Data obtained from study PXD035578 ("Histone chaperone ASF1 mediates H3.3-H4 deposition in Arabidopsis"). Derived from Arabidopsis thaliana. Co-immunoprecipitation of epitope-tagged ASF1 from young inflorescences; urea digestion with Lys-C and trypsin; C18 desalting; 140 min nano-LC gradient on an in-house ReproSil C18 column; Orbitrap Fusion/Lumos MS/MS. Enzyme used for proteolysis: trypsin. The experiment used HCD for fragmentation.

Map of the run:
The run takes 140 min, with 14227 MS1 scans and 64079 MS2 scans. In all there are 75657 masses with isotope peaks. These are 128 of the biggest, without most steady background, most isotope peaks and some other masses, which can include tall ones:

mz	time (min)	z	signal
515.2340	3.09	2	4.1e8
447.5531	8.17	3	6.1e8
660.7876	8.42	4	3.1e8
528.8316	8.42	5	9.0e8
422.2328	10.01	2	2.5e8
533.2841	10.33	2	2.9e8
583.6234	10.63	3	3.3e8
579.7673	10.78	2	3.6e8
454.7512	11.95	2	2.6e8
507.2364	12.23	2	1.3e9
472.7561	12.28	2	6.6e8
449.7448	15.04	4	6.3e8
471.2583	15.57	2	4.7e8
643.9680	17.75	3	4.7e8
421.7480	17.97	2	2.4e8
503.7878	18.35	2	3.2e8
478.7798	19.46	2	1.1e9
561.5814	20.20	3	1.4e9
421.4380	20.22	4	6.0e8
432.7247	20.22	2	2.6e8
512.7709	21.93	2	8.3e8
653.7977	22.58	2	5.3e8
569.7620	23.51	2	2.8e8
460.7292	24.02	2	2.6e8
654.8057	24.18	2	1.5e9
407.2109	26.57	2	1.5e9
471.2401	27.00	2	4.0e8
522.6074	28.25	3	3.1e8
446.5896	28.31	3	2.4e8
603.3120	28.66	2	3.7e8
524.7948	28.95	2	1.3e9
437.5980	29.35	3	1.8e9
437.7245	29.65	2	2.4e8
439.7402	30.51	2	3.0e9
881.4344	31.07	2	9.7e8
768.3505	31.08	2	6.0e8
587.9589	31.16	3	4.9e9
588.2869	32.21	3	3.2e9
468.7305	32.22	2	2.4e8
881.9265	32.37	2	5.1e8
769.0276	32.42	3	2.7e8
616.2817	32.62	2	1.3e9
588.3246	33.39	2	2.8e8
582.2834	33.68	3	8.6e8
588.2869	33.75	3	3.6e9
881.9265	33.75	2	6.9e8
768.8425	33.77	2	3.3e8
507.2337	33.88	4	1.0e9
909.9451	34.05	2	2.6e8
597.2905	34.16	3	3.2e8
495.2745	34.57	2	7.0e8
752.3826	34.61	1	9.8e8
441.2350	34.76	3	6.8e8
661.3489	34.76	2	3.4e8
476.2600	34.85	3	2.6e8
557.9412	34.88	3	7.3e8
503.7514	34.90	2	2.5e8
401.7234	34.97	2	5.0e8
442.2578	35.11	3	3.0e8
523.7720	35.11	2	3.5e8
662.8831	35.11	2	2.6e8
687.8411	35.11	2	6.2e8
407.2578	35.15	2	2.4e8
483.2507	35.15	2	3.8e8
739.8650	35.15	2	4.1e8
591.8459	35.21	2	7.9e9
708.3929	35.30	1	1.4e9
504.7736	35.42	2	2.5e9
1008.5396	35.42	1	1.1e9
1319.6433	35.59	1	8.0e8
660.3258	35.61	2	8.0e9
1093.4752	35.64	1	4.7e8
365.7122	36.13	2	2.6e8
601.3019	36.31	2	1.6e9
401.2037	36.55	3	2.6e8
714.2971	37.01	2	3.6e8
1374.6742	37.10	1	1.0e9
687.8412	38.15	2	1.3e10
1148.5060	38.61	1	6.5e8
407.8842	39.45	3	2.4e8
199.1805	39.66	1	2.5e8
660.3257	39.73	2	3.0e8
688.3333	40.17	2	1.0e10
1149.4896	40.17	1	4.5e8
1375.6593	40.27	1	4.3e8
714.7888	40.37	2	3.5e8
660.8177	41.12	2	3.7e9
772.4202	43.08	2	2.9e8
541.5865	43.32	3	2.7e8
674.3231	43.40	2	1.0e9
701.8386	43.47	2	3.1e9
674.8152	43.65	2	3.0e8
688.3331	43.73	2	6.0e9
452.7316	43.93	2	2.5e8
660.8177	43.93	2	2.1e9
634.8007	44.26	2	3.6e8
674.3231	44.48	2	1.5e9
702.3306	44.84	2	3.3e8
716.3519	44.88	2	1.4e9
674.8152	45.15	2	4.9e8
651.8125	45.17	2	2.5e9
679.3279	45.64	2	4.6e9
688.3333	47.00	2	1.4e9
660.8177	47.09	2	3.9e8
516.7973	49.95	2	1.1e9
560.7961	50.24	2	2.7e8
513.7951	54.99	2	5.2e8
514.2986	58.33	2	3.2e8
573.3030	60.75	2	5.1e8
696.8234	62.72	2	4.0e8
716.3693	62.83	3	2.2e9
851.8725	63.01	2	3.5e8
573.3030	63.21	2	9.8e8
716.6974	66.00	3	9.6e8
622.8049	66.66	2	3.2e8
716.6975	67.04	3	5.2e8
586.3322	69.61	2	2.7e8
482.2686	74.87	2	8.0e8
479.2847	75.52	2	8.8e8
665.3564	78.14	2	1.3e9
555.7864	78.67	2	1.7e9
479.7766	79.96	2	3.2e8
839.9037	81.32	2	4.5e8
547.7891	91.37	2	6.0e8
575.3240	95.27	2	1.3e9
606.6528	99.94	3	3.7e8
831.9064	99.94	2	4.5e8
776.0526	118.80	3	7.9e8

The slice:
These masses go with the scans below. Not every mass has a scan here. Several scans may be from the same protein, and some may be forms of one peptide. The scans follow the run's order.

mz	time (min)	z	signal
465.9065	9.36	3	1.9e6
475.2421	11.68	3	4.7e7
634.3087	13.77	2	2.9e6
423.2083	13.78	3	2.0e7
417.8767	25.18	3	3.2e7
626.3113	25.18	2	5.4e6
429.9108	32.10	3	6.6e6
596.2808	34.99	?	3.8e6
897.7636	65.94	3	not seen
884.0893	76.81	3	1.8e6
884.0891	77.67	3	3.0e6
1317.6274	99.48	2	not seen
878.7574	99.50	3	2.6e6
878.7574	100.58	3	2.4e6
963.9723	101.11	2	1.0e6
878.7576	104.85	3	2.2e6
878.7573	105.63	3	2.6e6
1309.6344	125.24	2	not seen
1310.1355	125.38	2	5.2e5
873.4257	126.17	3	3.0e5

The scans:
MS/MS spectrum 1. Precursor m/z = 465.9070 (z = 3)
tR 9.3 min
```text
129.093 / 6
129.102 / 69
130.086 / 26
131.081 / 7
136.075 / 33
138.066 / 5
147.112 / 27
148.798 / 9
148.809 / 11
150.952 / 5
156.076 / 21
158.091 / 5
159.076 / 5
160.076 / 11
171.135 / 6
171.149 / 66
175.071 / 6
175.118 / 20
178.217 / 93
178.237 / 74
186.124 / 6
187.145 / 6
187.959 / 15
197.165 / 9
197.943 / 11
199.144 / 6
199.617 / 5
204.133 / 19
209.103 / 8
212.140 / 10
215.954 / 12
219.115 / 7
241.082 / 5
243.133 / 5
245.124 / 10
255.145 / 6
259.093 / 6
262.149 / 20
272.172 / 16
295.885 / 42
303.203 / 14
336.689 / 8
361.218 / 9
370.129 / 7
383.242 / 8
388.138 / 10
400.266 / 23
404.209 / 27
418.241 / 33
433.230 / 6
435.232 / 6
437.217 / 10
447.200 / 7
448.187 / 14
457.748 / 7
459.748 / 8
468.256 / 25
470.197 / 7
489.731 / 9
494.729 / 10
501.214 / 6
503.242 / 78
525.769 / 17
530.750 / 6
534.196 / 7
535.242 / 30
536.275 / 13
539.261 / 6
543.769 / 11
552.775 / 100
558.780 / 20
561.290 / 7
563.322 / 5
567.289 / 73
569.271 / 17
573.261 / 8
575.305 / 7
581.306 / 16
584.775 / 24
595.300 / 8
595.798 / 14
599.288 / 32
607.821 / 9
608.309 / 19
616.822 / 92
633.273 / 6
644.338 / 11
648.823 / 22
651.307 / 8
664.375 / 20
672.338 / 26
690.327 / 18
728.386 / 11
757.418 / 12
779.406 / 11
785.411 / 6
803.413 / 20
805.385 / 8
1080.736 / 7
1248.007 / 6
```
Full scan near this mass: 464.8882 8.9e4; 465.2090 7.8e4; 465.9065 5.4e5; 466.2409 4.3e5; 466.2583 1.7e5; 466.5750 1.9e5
Possible peptides:
1) VVM(ox)DRDTYPRK | 0.99
Source protein: H/ACA ribonucleoprotein complex subunit 4 (CBF5, Q9LD90)
What each peak is:
147.112	y1 +K
400.266	y3 +PR
664.375	y5 +TY
779.406	y6 +D
468.256	y7++ +R
525.769	y8++ +D
599.288	y9++ +M(ox)
648.823	y10++ +V
199.144	b2 +VV
129.102	y1-H2O
130.086	y1-NH3
383.242	y3-NH3
459.748	y7-NH3++
567.289	y9-CH4SO++
616.822	y10-CH4SO++
171.149	a2
136.075	imm Y

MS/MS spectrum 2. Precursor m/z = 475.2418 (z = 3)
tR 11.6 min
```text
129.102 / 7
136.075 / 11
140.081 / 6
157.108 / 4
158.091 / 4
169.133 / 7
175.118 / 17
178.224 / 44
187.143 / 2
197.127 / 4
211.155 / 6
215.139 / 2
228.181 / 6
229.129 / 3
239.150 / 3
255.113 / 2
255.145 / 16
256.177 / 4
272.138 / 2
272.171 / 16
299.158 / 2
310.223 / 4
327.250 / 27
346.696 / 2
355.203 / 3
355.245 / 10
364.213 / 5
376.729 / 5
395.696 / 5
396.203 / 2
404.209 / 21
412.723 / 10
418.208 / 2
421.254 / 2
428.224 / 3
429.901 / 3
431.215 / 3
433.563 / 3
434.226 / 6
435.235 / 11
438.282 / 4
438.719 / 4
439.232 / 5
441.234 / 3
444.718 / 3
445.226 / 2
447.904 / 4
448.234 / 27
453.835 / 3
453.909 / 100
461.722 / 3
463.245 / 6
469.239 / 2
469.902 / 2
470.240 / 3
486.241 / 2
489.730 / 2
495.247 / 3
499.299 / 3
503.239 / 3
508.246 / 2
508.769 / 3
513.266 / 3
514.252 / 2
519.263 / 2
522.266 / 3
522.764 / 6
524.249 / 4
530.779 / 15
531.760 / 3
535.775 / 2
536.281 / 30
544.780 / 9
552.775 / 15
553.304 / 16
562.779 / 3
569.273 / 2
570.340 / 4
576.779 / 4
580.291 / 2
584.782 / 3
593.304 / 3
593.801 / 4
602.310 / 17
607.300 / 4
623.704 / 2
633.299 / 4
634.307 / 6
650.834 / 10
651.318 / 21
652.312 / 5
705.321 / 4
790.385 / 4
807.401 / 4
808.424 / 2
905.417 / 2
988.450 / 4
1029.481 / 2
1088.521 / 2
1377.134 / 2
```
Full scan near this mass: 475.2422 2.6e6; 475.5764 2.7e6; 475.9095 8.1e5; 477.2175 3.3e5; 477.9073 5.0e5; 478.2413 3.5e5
Possible peptides:
1) RVVM(ox)DRDTYPR | 0.99
Source protein: H/ACA ribonucleoprotein complex subunit 4 (CBF5, Q9LD90)
What each peak is:
175.118	y1 +R
272.171	y2 +P
435.235	y3 +Y
536.281	y4 +T
651.318	y5 +D
807.401	y6 +R
404.209	y6++
461.722	y7++ +D
584.782	y9++ +VM(ox)
634.307	y10++ +V
256.177	b2 +RV
355.245	b3 +V
444.718	b7++
495.247	b8++ +T
576.779	b9++ +Y
157.108	y1-H2O
158.091	y1-NH3
255.145	y2-NH3
418.208	y3-NH3
519.263	y4-NH3
633.299	y5-H2O
790.385	y6-NH3
395.696	y6-NH3++
905.417	y7-NH3
552.775	y9-CH4SO++
602.310	y10-CH4SO++
239.150	b2-NH3
438.282	b4-CH4SO
486.241	b8-H2O++
228.181	a2
327.250	a3
453.909	precursor-CH4SO+++
469.239	precursor-H2O+++
136.075	imm Y

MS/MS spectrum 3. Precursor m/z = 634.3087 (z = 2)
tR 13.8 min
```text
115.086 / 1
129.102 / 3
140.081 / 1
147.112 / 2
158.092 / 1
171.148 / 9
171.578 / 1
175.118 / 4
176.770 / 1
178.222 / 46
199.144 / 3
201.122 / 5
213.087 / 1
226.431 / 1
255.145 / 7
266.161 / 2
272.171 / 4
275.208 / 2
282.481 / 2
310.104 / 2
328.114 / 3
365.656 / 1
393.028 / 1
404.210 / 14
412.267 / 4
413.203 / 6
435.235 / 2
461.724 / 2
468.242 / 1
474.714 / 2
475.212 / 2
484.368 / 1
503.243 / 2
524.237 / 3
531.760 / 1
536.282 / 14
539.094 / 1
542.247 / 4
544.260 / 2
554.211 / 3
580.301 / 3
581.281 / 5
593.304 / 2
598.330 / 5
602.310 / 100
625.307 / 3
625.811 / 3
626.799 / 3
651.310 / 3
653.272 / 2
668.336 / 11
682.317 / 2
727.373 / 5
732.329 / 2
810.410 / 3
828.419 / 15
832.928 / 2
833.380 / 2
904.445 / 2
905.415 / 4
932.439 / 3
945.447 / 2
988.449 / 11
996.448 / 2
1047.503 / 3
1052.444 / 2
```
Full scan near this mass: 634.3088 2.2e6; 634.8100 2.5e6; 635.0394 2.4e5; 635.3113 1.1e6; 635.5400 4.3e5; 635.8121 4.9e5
Against scan 1, this peptide measures about 128.10 Da lighter. The peaks in common include that scan's b2. Shifted by that mass, divided by the ion's charge: scan 1's y3 to 272.171 (y2 here), y5 to 536.282 (y4 here), y6 to 651.310 (y5 here), y7++ to 404.210 (y6++ here), y8++ to 461.724 (y7++ here).
Possible peptides:
1) VVM(ox)DRDTYPR | 0.99
Source protein: H/ACA ribonucleoprotein complex subunit 4 (CBF5, Q9LD90)
What each peak is:
175.118	y1 +R
272.171	y2 +P
435.235	y3 +Y
536.282	y4 +T
651.310	y5 +D
404.210	y6++ +R
461.724	y7++ +D
199.144	b2 +VV
732.329	b6
833.380	b7 +T
996.448	b8 +Y
158.092	y1-NH3
255.145	y2-NH3
905.415	y7-NH3
1052.444	y8-NH3
668.336	b6-CH4SO
171.148	a2
602.310	precursor-CH4SO++
625.307	precursor-H2O++
625.811	precursor-H2O++ 13C

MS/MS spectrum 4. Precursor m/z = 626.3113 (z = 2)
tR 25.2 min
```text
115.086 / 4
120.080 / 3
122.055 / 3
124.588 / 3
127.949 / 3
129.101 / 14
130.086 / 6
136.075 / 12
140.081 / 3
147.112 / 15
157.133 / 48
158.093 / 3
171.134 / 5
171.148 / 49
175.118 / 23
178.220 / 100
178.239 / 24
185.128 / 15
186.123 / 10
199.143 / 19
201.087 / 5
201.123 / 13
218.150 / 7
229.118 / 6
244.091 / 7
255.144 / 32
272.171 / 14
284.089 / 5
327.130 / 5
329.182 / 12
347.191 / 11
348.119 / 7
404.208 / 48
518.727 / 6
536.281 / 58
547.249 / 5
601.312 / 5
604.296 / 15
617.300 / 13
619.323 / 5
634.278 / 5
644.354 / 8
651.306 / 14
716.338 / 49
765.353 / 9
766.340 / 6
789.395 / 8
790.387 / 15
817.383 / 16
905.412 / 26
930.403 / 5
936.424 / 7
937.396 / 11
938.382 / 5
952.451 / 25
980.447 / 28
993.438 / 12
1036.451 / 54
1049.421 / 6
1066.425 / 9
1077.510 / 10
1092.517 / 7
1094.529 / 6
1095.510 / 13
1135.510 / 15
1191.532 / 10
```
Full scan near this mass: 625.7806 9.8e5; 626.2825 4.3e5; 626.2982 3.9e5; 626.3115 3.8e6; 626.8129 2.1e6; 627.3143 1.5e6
Relative to scan 3, this peptide measures about 15.99 Da lighter. Recurring here: scan 3's b2, y1, y2, y4, y5 and y6++. Shifted by that mass: scan 3's b6 to 716.338, b7 to 817.383, b8 to 980.447.
Possible peptides:
1) VVMDRDTYPR | 0.99
Source protein: H/ACA ribonucleoprotein complex subunit 4 (CBF5, Q9LD90)
What each peak is:
175.118	y1 +R
272.171	y2 +P
536.281	y4 +TY
651.306	y5 +D
404.208	y6++ +R
199.143	b2 +VV
601.312	b5 +MDR
716.338	b6 +D
817.383	b7 +T
980.447	b8 +Y
1077.510	b9 +P
158.093	y1-NH3
255.144	y2-NH3
634.278	y5-NH3
789.395	y6-H2O
790.387	y6-NH3
905.412	y7-NH3
1036.451	y8-NH3
518.727	y8-NH3++
1135.510	y9-NH3
171.148	a2
952.451	a8
617.300	precursor-H2O++
136.075	imm Y

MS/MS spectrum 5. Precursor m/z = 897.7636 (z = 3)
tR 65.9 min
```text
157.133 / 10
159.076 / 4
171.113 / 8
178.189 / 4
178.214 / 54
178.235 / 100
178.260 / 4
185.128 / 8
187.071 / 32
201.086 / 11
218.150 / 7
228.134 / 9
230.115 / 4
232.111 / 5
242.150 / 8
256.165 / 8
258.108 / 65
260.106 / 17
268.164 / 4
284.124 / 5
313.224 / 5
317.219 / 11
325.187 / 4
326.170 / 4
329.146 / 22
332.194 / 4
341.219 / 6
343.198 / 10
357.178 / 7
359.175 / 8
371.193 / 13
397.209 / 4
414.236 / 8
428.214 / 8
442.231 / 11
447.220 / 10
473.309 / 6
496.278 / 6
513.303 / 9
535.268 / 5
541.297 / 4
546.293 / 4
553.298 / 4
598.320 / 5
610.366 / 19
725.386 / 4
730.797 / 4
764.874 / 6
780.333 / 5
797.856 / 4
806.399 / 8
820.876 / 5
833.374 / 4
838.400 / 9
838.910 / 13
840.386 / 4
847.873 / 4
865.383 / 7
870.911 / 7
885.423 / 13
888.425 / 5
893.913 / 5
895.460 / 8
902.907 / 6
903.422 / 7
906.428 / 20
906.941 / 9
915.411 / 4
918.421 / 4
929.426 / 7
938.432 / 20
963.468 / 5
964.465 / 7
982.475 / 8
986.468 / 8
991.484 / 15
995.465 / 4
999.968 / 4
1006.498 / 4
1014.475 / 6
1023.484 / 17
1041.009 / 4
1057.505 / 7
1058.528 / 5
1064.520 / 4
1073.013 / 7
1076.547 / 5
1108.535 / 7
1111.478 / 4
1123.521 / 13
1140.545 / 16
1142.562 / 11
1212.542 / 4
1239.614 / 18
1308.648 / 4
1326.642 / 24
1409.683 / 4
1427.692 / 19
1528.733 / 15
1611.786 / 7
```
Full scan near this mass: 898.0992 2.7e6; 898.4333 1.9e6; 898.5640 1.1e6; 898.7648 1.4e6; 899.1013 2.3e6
Possible peptides: unknown

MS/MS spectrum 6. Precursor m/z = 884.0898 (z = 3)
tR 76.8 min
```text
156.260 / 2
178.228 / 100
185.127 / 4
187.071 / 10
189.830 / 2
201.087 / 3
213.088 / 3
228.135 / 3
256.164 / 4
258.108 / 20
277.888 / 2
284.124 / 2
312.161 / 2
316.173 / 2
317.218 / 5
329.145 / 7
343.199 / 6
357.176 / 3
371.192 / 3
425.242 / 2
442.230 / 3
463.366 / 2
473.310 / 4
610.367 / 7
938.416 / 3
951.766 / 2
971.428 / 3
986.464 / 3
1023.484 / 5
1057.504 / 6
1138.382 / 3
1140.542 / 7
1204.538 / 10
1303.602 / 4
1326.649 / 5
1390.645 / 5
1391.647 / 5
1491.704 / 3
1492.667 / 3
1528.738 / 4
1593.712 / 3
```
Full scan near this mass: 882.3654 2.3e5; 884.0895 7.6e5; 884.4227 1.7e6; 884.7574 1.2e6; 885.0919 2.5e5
Possible peptides:
1) GEAIAVGIAEM(ox)TTSVM(ox)ATC(cam)DHGVVAK | 0.99
Source protein: H/ACA ribonucleoprotein complex subunit 4 (CBF5, Q9LD90)
What each peak is:
317.218	y3 +VAK
473.310	y5 +GV
610.367	y6 +H
986.464	y9 +TC(cam)D
1057.504	y10 +A
1204.538	y11 +M(ox)
1303.602	y12 +V
1390.645	y13 +S
1491.704	y14 +T
1140.542	y22++
187.071	b2 +GE
258.108	b3 +A
371.192	b4 +I
442.230	b5 +A
1326.649	y13-CH4SO
1528.738	y15-CH4SO
343.199	a4
228.135	int(AVG)
256.164	int(AIA)
1391.647	y13 13C

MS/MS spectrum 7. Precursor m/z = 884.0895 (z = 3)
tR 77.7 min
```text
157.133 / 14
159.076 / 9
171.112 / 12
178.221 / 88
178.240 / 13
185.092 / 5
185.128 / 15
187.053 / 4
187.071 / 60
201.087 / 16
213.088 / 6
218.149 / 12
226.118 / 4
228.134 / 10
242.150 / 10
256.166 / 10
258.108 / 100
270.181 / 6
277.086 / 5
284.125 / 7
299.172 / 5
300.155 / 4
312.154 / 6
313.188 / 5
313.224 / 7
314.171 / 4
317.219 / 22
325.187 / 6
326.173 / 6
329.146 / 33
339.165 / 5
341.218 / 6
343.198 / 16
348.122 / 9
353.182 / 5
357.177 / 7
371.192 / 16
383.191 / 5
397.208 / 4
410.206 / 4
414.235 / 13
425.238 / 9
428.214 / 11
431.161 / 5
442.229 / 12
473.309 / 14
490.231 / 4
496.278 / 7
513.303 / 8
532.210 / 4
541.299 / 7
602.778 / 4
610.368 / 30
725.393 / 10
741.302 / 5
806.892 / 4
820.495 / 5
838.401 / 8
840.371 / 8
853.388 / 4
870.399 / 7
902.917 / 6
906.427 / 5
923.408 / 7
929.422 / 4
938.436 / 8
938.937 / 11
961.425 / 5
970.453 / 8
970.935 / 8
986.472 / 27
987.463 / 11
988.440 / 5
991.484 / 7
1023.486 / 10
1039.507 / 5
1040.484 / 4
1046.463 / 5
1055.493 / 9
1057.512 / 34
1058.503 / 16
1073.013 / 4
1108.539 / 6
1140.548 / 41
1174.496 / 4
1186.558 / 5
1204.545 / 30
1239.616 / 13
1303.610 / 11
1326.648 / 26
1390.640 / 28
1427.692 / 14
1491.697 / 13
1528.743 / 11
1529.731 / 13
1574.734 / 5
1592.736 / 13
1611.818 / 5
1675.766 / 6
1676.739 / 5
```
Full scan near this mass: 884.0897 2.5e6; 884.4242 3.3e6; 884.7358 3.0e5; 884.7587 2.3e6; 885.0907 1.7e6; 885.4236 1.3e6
Same precursor as scan 6. Shared peaks include that scan's y6, y9, y10, y11, y12, y13, y14 and y22++.
Possible peptides:
1) GEAIAVGIAEM(ox)TTSVM(ox)ATC(cam)DHGVVAK | 0.99
Source protein: H/ACA ribonucleoprotein complex subunit 4 (CBF5, Q9LD90)
What each peak is:
218.149	y2 +AK
317.219	y3 +V
473.309	y5 +GV
610.368	y6 +H
725.393	y7 +D
986.472	y9 +TC(cam)
1057.512	y10 +A
1204.545	y11 +M(ox)
602.778	y11++
1303.610	y12 +V
1390.640	y13 +S
1491.697	y14 +T
1592.736	y15 +T
870.399	y16++ +M(ox)
1055.493	y20++
1140.548	y22++ +AV
187.071	b2 +GE
258.108	b3 +A
371.192	b4 +I
442.229	b5 +A
541.299	b6 +V
1039.507	y10-H2O
1040.484	y10-NH3
1239.616	y12-CH4SO
1326.648	y13-CH4SO
1427.692	y14-CH4SO
1528.743	y15-CH4SO
1574.734	y15-H2O
961.425	y18-H2O++
1023.486	y20-CH4SO++
1108.539	y22-CH4SO++
353.182	b4-H2O
159.076	a2
343.198	a4
414.235	a5
513.303	a6
157.133	int(AI-CO)
171.112	int(AV)
185.128	int(AI)
201.087	int(EA)
228.134	int(AVG)
242.150	int(GIA)
256.166	int(AIA)
270.181	int(VGI)
277.086	int(EM(ox))
314.171	int(EAI)
341.218	int(IAVG)
348.122	int(AEM(ox))

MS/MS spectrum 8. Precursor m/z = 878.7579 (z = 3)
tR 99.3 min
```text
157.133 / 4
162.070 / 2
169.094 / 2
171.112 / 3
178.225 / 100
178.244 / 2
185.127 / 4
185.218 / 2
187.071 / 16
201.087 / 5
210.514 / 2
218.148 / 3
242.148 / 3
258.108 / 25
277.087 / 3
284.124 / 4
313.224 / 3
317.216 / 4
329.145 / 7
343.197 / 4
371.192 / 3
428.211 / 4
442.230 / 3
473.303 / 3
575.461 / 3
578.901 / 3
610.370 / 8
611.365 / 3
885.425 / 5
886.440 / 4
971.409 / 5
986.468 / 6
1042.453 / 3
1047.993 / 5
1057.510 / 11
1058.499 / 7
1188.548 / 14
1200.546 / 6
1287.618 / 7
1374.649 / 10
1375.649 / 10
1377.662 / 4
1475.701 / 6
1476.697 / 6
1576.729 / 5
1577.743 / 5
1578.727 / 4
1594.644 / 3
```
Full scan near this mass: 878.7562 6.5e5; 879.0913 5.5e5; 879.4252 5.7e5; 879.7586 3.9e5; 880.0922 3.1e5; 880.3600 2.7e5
Compared with scan 7, this peptide measures about 15.99 Da lighter. Recurring here: scan 7's b4, b5, y2, y3, y5, y6, y9 and y10. Moved by the same mass: scan 7's y11 to 1188.548, y12 to 1287.618, y13 to 1374.649, y14 to 1475.701, y15 to 1576.729.
Possible peptides:
1) GEAIAVGIAEM(ox)TTSVMATC(cam)DHGVVAK | 0.99
Source protein: H/ACA ribonucleoprotein complex subunit 4 (CBF5, Q9LD90)
What each peak is:
218.148	y2 +AK
317.216	y3 +V
473.303	y5 +GV
610.370	y6 +H
885.425	y8 +C(cam)D
986.468	y9 +T
1057.510	y10 +A
1188.548	y11 +M
1287.618	y12 +V
1374.649	y13 +S
1475.701	y14 +T
1576.729	y15 +T
187.071	b2 +GE
258.108	b3 +A
371.192	b4 +I
442.230	b5 +A
1577.743	b16
343.197	a4
242.148	int(GIA)
1375.649	y13 13C
1476.697	y14 13C

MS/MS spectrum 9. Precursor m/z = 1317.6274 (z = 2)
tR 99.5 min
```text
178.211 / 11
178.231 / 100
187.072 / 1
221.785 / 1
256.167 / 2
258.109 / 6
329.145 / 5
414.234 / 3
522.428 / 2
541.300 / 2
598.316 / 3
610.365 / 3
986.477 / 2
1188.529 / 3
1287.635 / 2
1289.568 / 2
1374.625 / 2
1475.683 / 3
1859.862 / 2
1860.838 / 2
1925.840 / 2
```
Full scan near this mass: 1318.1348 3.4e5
Same neutral mass as scan 8, in a different charge state and at about the same time. Shared peaks include scan 8's b2, b3, y6, y9, y11, y12, y13 and y14.
Possible peptides:
1) GEAIAVGIAEM(ox)TTSVMATC(cam)DHGVVAK | 0.90
Source protein: H/ACA ribonucleoprotein complex subunit 4 (CBF5, Q9LD90)
What each peak is:
610.365	y6
986.477	y9 +TC(cam)D
1188.529	y11 +MA
1287.635	y12 +V
1374.625	y13 +S
1475.683	y14 +T
187.072	b2 +GE
258.109	b3 +A
541.300	b6 +IAV
598.316	b7 +G
1859.862	y18-CH4SO

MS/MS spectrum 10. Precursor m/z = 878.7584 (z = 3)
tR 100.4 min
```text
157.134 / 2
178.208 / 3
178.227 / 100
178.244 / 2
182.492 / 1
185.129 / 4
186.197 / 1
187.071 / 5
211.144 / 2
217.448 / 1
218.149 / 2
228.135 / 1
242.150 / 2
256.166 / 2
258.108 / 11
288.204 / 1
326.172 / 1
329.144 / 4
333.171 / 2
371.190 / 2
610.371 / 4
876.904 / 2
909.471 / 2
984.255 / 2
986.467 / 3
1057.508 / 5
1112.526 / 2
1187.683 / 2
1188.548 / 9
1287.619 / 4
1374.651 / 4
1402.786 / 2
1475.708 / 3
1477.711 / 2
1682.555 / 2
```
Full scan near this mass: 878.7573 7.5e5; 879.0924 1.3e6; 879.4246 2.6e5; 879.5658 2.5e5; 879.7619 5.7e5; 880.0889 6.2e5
The same precursor as scan 8. Recurring here: scan 8's y2, y6, y9, y10, y11, y12, y13 and y14.
Possible peptides:
1) GEAIAVGIAEM(ox)TTSVMATC(cam)DHGVVAK | 0.90
Source protein: H/ACA ribonucleoprotein complex subunit 4 (CBF5, Q9LD90)
What each peak is:
218.149	y2 +AK
610.371	y6
986.467	y9 +TC(cam)D
1057.508	y10 +A
1188.548	y11 +M
1287.619	y12 +V
1374.651	y13 +S
1475.708	y14 +T
187.071	b2 +GE
258.108	b3 +A
371.190	b4 +I
228.135	int(AVG)
242.150	int(GIA)
256.166	int(AIA)

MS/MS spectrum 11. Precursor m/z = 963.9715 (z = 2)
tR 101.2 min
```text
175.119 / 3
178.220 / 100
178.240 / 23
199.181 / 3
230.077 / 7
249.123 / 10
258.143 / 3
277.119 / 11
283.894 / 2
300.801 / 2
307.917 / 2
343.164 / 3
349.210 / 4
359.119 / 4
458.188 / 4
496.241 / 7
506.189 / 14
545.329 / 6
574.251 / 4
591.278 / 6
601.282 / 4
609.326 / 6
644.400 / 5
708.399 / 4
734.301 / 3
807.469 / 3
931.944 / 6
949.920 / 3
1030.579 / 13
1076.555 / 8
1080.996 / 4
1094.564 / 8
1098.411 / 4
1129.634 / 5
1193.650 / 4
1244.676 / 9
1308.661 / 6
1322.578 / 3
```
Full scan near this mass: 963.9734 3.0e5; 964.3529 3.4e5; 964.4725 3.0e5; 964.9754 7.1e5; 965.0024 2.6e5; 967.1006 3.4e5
Possible peptides:
1) FENDIDVGTEVVLM(ox)TTK | 0.99
Source protein: H/ACA ribonucleoprotein complex subunit 4 (CBF5, Q9LD90)
What each peak is:
349.210	y3 +TTK
496.241	y4 +M(ox)
609.326	y5 +L
708.399	y6 +V
807.469	y7 +V
1094.564	y10 +GTE
1193.650	y11 +V
1308.661	y12 +D
277.119	b2 +FE
506.189	b4 +ND
734.301	b6 +ID
545.329	y5-CH4SO
644.400	y6-CH4SO
1030.579	y10-CH4SO
1076.555	y10-H2O
1244.676	y12-CH4SO
249.123	a2
258.143	int(VGT)
343.164	int(NDI)
359.119	int(END)
458.188	int(NDID)

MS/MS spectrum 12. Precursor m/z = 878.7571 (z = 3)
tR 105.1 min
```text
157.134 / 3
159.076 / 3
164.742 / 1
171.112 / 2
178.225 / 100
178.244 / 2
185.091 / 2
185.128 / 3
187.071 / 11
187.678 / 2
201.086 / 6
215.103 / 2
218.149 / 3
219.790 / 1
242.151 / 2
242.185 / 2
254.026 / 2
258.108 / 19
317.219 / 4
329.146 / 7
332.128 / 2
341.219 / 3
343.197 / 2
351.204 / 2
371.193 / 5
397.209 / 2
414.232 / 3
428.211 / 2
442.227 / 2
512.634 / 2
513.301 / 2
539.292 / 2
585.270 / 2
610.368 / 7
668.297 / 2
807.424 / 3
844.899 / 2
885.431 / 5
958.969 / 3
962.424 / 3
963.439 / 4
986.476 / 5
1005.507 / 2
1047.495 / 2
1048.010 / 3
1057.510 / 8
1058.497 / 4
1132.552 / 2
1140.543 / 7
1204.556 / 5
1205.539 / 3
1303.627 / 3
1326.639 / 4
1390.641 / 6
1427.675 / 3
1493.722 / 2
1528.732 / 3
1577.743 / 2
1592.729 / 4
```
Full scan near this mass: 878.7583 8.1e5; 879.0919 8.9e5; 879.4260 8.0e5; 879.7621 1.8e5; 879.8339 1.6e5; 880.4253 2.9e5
The same precursor as scan 8, but 6 min later. A modification may sit on another residue here, which would move the fragments between the two sites. The peaks in common include that scan's b5, b16, y2, y3, y6, y8, y9 and y10.
Possible peptides:
1) GEAIAVGIAEMTTSVM(ox)ATC(cam)DHGVVAK | 0.99
Source protein: H/ACA ribonucleoprotein complex subunit 4 (CBF5, Q9LD90)
What each peak is:
218.149	y2 +AK
317.219	y3 +V
610.368	y6 +HGV
885.431	y8 +C(cam)D
986.476	y9 +T
1057.510	y10 +A
1204.556	y11 +M(ox)
1303.627	y12 +V
1390.641	y13 +S
1592.729	y15 +TT
962.424	y18++ +AEM
1047.495	y20++ +GI
1132.552	y22++ +AV
187.071	b2 +GE
258.108	b3 +A
371.193	b4 +I
442.227	b5 +A
1577.743	b16
1140.543	y11-CH4SO
1326.639	y13-CH4SO
159.076	a2
343.197	a4
414.232	a5
242.151	int(GIA)
332.128	int(AEM)
341.219	int(IAVG)

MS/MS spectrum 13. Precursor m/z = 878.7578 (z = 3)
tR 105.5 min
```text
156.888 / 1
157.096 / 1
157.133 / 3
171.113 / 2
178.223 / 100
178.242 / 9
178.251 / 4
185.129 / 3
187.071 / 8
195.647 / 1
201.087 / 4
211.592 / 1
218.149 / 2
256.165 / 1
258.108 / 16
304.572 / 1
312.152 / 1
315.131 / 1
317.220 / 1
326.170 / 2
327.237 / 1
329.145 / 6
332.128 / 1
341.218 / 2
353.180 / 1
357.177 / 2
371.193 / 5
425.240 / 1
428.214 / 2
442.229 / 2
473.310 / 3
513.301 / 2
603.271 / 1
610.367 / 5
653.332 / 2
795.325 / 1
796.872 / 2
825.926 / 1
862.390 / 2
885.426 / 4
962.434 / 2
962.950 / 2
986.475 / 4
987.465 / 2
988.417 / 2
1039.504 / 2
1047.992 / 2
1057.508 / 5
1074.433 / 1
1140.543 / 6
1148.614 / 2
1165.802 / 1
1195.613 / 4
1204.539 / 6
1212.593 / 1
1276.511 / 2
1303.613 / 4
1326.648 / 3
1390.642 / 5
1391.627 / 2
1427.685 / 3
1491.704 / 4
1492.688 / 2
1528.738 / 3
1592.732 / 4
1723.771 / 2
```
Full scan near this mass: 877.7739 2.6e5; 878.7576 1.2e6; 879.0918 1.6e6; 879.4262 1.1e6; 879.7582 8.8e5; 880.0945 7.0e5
Same precursor as scan 8, but 6 min later. A modification may sit on another residue here, which would move the fragments between the two sites. Recurring here: scan 8's b5, y2, y3, y5, y6, y8, y9 and y10.
Possible peptides:
1) GEAIAVGIAEMTTSVM(ox)ATC(cam)DHGVVAK | 0.99
Source protein: H/ACA ribonucleoprotein complex subunit 4 (CBF5, Q9LD90)
What each peak is:
218.149	y2 +AK
317.220	y3 +V
473.310	y5 +GV
610.367	y6 +H
885.426	y8 +C(cam)D
986.475	y9 +T
1057.508	y10 +A
1204.539	y11 +M(ox)
1303.613	y12 +V
1390.642	y13 +S
1491.704	y14 +T
1592.732	y15 +T
796.872	y15++
1723.771	y16 +M
862.390	y16++
962.434	y18++ +AE
187.071	b2 +GE
258.108	b3 +A
371.193	b4 +I
442.229	b5 +A
1039.504	y10-H2O
1140.543	y11-CH4SO
1326.648	y13-CH4SO
1427.685	y14-CH4SO
1528.738	y15-CH4SO
353.180	b4-H2O
256.165	int(AIA)
332.128	int(AEM)
341.218	int(IAVG)

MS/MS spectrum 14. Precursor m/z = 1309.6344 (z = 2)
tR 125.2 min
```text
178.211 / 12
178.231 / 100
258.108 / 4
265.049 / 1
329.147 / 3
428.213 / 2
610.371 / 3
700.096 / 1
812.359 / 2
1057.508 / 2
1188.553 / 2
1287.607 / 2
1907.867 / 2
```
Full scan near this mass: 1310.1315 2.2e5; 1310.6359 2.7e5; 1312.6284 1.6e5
Relative to scan 9, the neutral mass is about 15.99 Da lighter. Recurring here: scan 9's b3, y6, y11 and y12.
Possible peptides:
1) GEAIAVGIAEMTTSVMATC(cam)DHGVVAK | 0.60
2) none of these | 0.40
Source protein: H/ACA ribonucleoprotein complex subunit 4 (CBF5, Q9LD90), if the peptide is right
What each peak is:
610.371	y6
1057.508	y10
1188.553	y11 +M
1287.607	y12 +V
1907.867	y18
258.108	b3 +GEA

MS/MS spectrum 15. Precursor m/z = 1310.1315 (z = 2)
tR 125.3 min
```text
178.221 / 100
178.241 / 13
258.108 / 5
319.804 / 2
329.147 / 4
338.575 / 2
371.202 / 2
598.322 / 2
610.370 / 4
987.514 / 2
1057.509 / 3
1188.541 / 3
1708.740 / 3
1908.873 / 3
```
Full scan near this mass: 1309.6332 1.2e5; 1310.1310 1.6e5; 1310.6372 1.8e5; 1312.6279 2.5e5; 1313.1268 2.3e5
Possible peptides:
1) GEAIAVGIAEMTTSVMATC(cam)DHGVVAK picked at isotope +1 | 0.60
2) none of these | 0.40
Source protein: H/ACA ribonucleoprotein complex subunit 4 (CBF5, Q9LD90), if the peptide is right
What each peak is:
610.370	y6
1057.509	y10
1188.541	y11 +M
258.108	b3 +GEA
598.322	b7

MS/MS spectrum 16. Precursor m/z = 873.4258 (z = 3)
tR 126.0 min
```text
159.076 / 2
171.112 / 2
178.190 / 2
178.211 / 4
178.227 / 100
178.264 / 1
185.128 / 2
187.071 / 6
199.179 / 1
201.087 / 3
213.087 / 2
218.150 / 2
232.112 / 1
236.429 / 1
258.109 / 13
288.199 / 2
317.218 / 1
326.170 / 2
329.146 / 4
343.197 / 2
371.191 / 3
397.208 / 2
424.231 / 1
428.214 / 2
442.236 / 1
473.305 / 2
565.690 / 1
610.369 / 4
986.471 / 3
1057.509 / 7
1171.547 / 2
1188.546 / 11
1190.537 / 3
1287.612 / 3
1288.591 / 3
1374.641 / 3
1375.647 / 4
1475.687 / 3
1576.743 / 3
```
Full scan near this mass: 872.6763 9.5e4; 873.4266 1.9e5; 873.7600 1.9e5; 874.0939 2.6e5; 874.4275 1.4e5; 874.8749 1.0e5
Against scan 9, the neutral mass is about 15.98 Da lighter. The peaks in common include scan 9's b2, b3, y6, y9, y11, y12, y13 and y14.
Possible peptides:
1) GEAIAVGIAEMTTSVMATC(cam)DHGVVAK | 0.99
Source protein: H/ACA ribonucleoprotein complex subunit 4 (CBF5, Q9LD90)
What each peak is:
218.150	y2 +AK
317.218	y3 +V
473.305	y5 +GV
610.369	y6 +H
986.471	y9 +TC(cam)D
1057.509	y10 +A
1188.546	y11 +M
1287.612	y12 +V
1374.641	y13 +S
1475.687	y14 +T
1576.743	y15 +T
187.071	b2 +GE
258.109	b3 +A
371.191	b4 +I
442.236	b5 +A
159.076	a2
343.197	a4
1375.647	y13 13C

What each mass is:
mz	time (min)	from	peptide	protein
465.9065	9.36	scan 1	VVM(ox)DRDTYPRK	CBF5
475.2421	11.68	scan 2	RVVM(ox)DRDTYPR	CBF5
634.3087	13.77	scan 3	VVM(ox)DRDTYPR	CBF5
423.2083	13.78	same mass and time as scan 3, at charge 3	VVM(ox)DRDTYPR	CBF5
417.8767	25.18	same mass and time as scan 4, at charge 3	VVMDRDTYPR	CBF5
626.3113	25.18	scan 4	VVMDRDTYPR	CBF5
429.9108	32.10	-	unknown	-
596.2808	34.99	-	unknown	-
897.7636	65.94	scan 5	unknown	-
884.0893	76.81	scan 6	GEAIAVGIAEM(ox)TTSVM(ox)ATC(cam)DHGVVAK	CBF5
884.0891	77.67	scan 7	GEAIAVGIAEM(ox)TTSVM(ox)ATC(cam)DHGVVAK	CBF5
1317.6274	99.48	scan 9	GEAIAVGIAEM(ox)TTSVMATC(cam)DHGVVAK	CBF5
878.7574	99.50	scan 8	GEAIAVGIAEM(ox)TTSVMATC(cam)DHGVVAK	CBF5
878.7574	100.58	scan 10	GEAIAVGIAEM(ox)TTSVMATC(cam)DHGVVAK	CBF5
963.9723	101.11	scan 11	FENDIDVGTEVVLM(ox)TTK	CBF5
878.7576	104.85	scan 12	GEAIAVGIAEMTTSVM(ox)ATC(cam)DHGVVAK	CBF5
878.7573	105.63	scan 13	GEAIAVGIAEMTTSVM(ox)ATC(cam)DHGVVAK	CBF5
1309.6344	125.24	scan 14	GEAIAVGIAEMTTSVMATC(cam)DHGVVAK (uncertain)	CBF5, if the peptide is right
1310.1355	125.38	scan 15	GEAIAVGIAEMTTSVMATC(cam)DHGVVAK picked at isotope +1 (uncertain)	CBF5, if the peptide is right
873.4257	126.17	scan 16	GEAIAVGIAEMTTSVMATC(cam)DHGVVAK	CBF5

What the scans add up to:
- Scans 1, 2, 3, 4, 6, 7, 8, 9, 10, 11, 12, 13 and 16: 5 peptides of H/ACA ribonucleoprotein complex subunit 4 (CBF5, Q9LD90). These scans cover residues 314-356 and 359-370 of its 565 residues. Scans 14 and 15 may belong here too.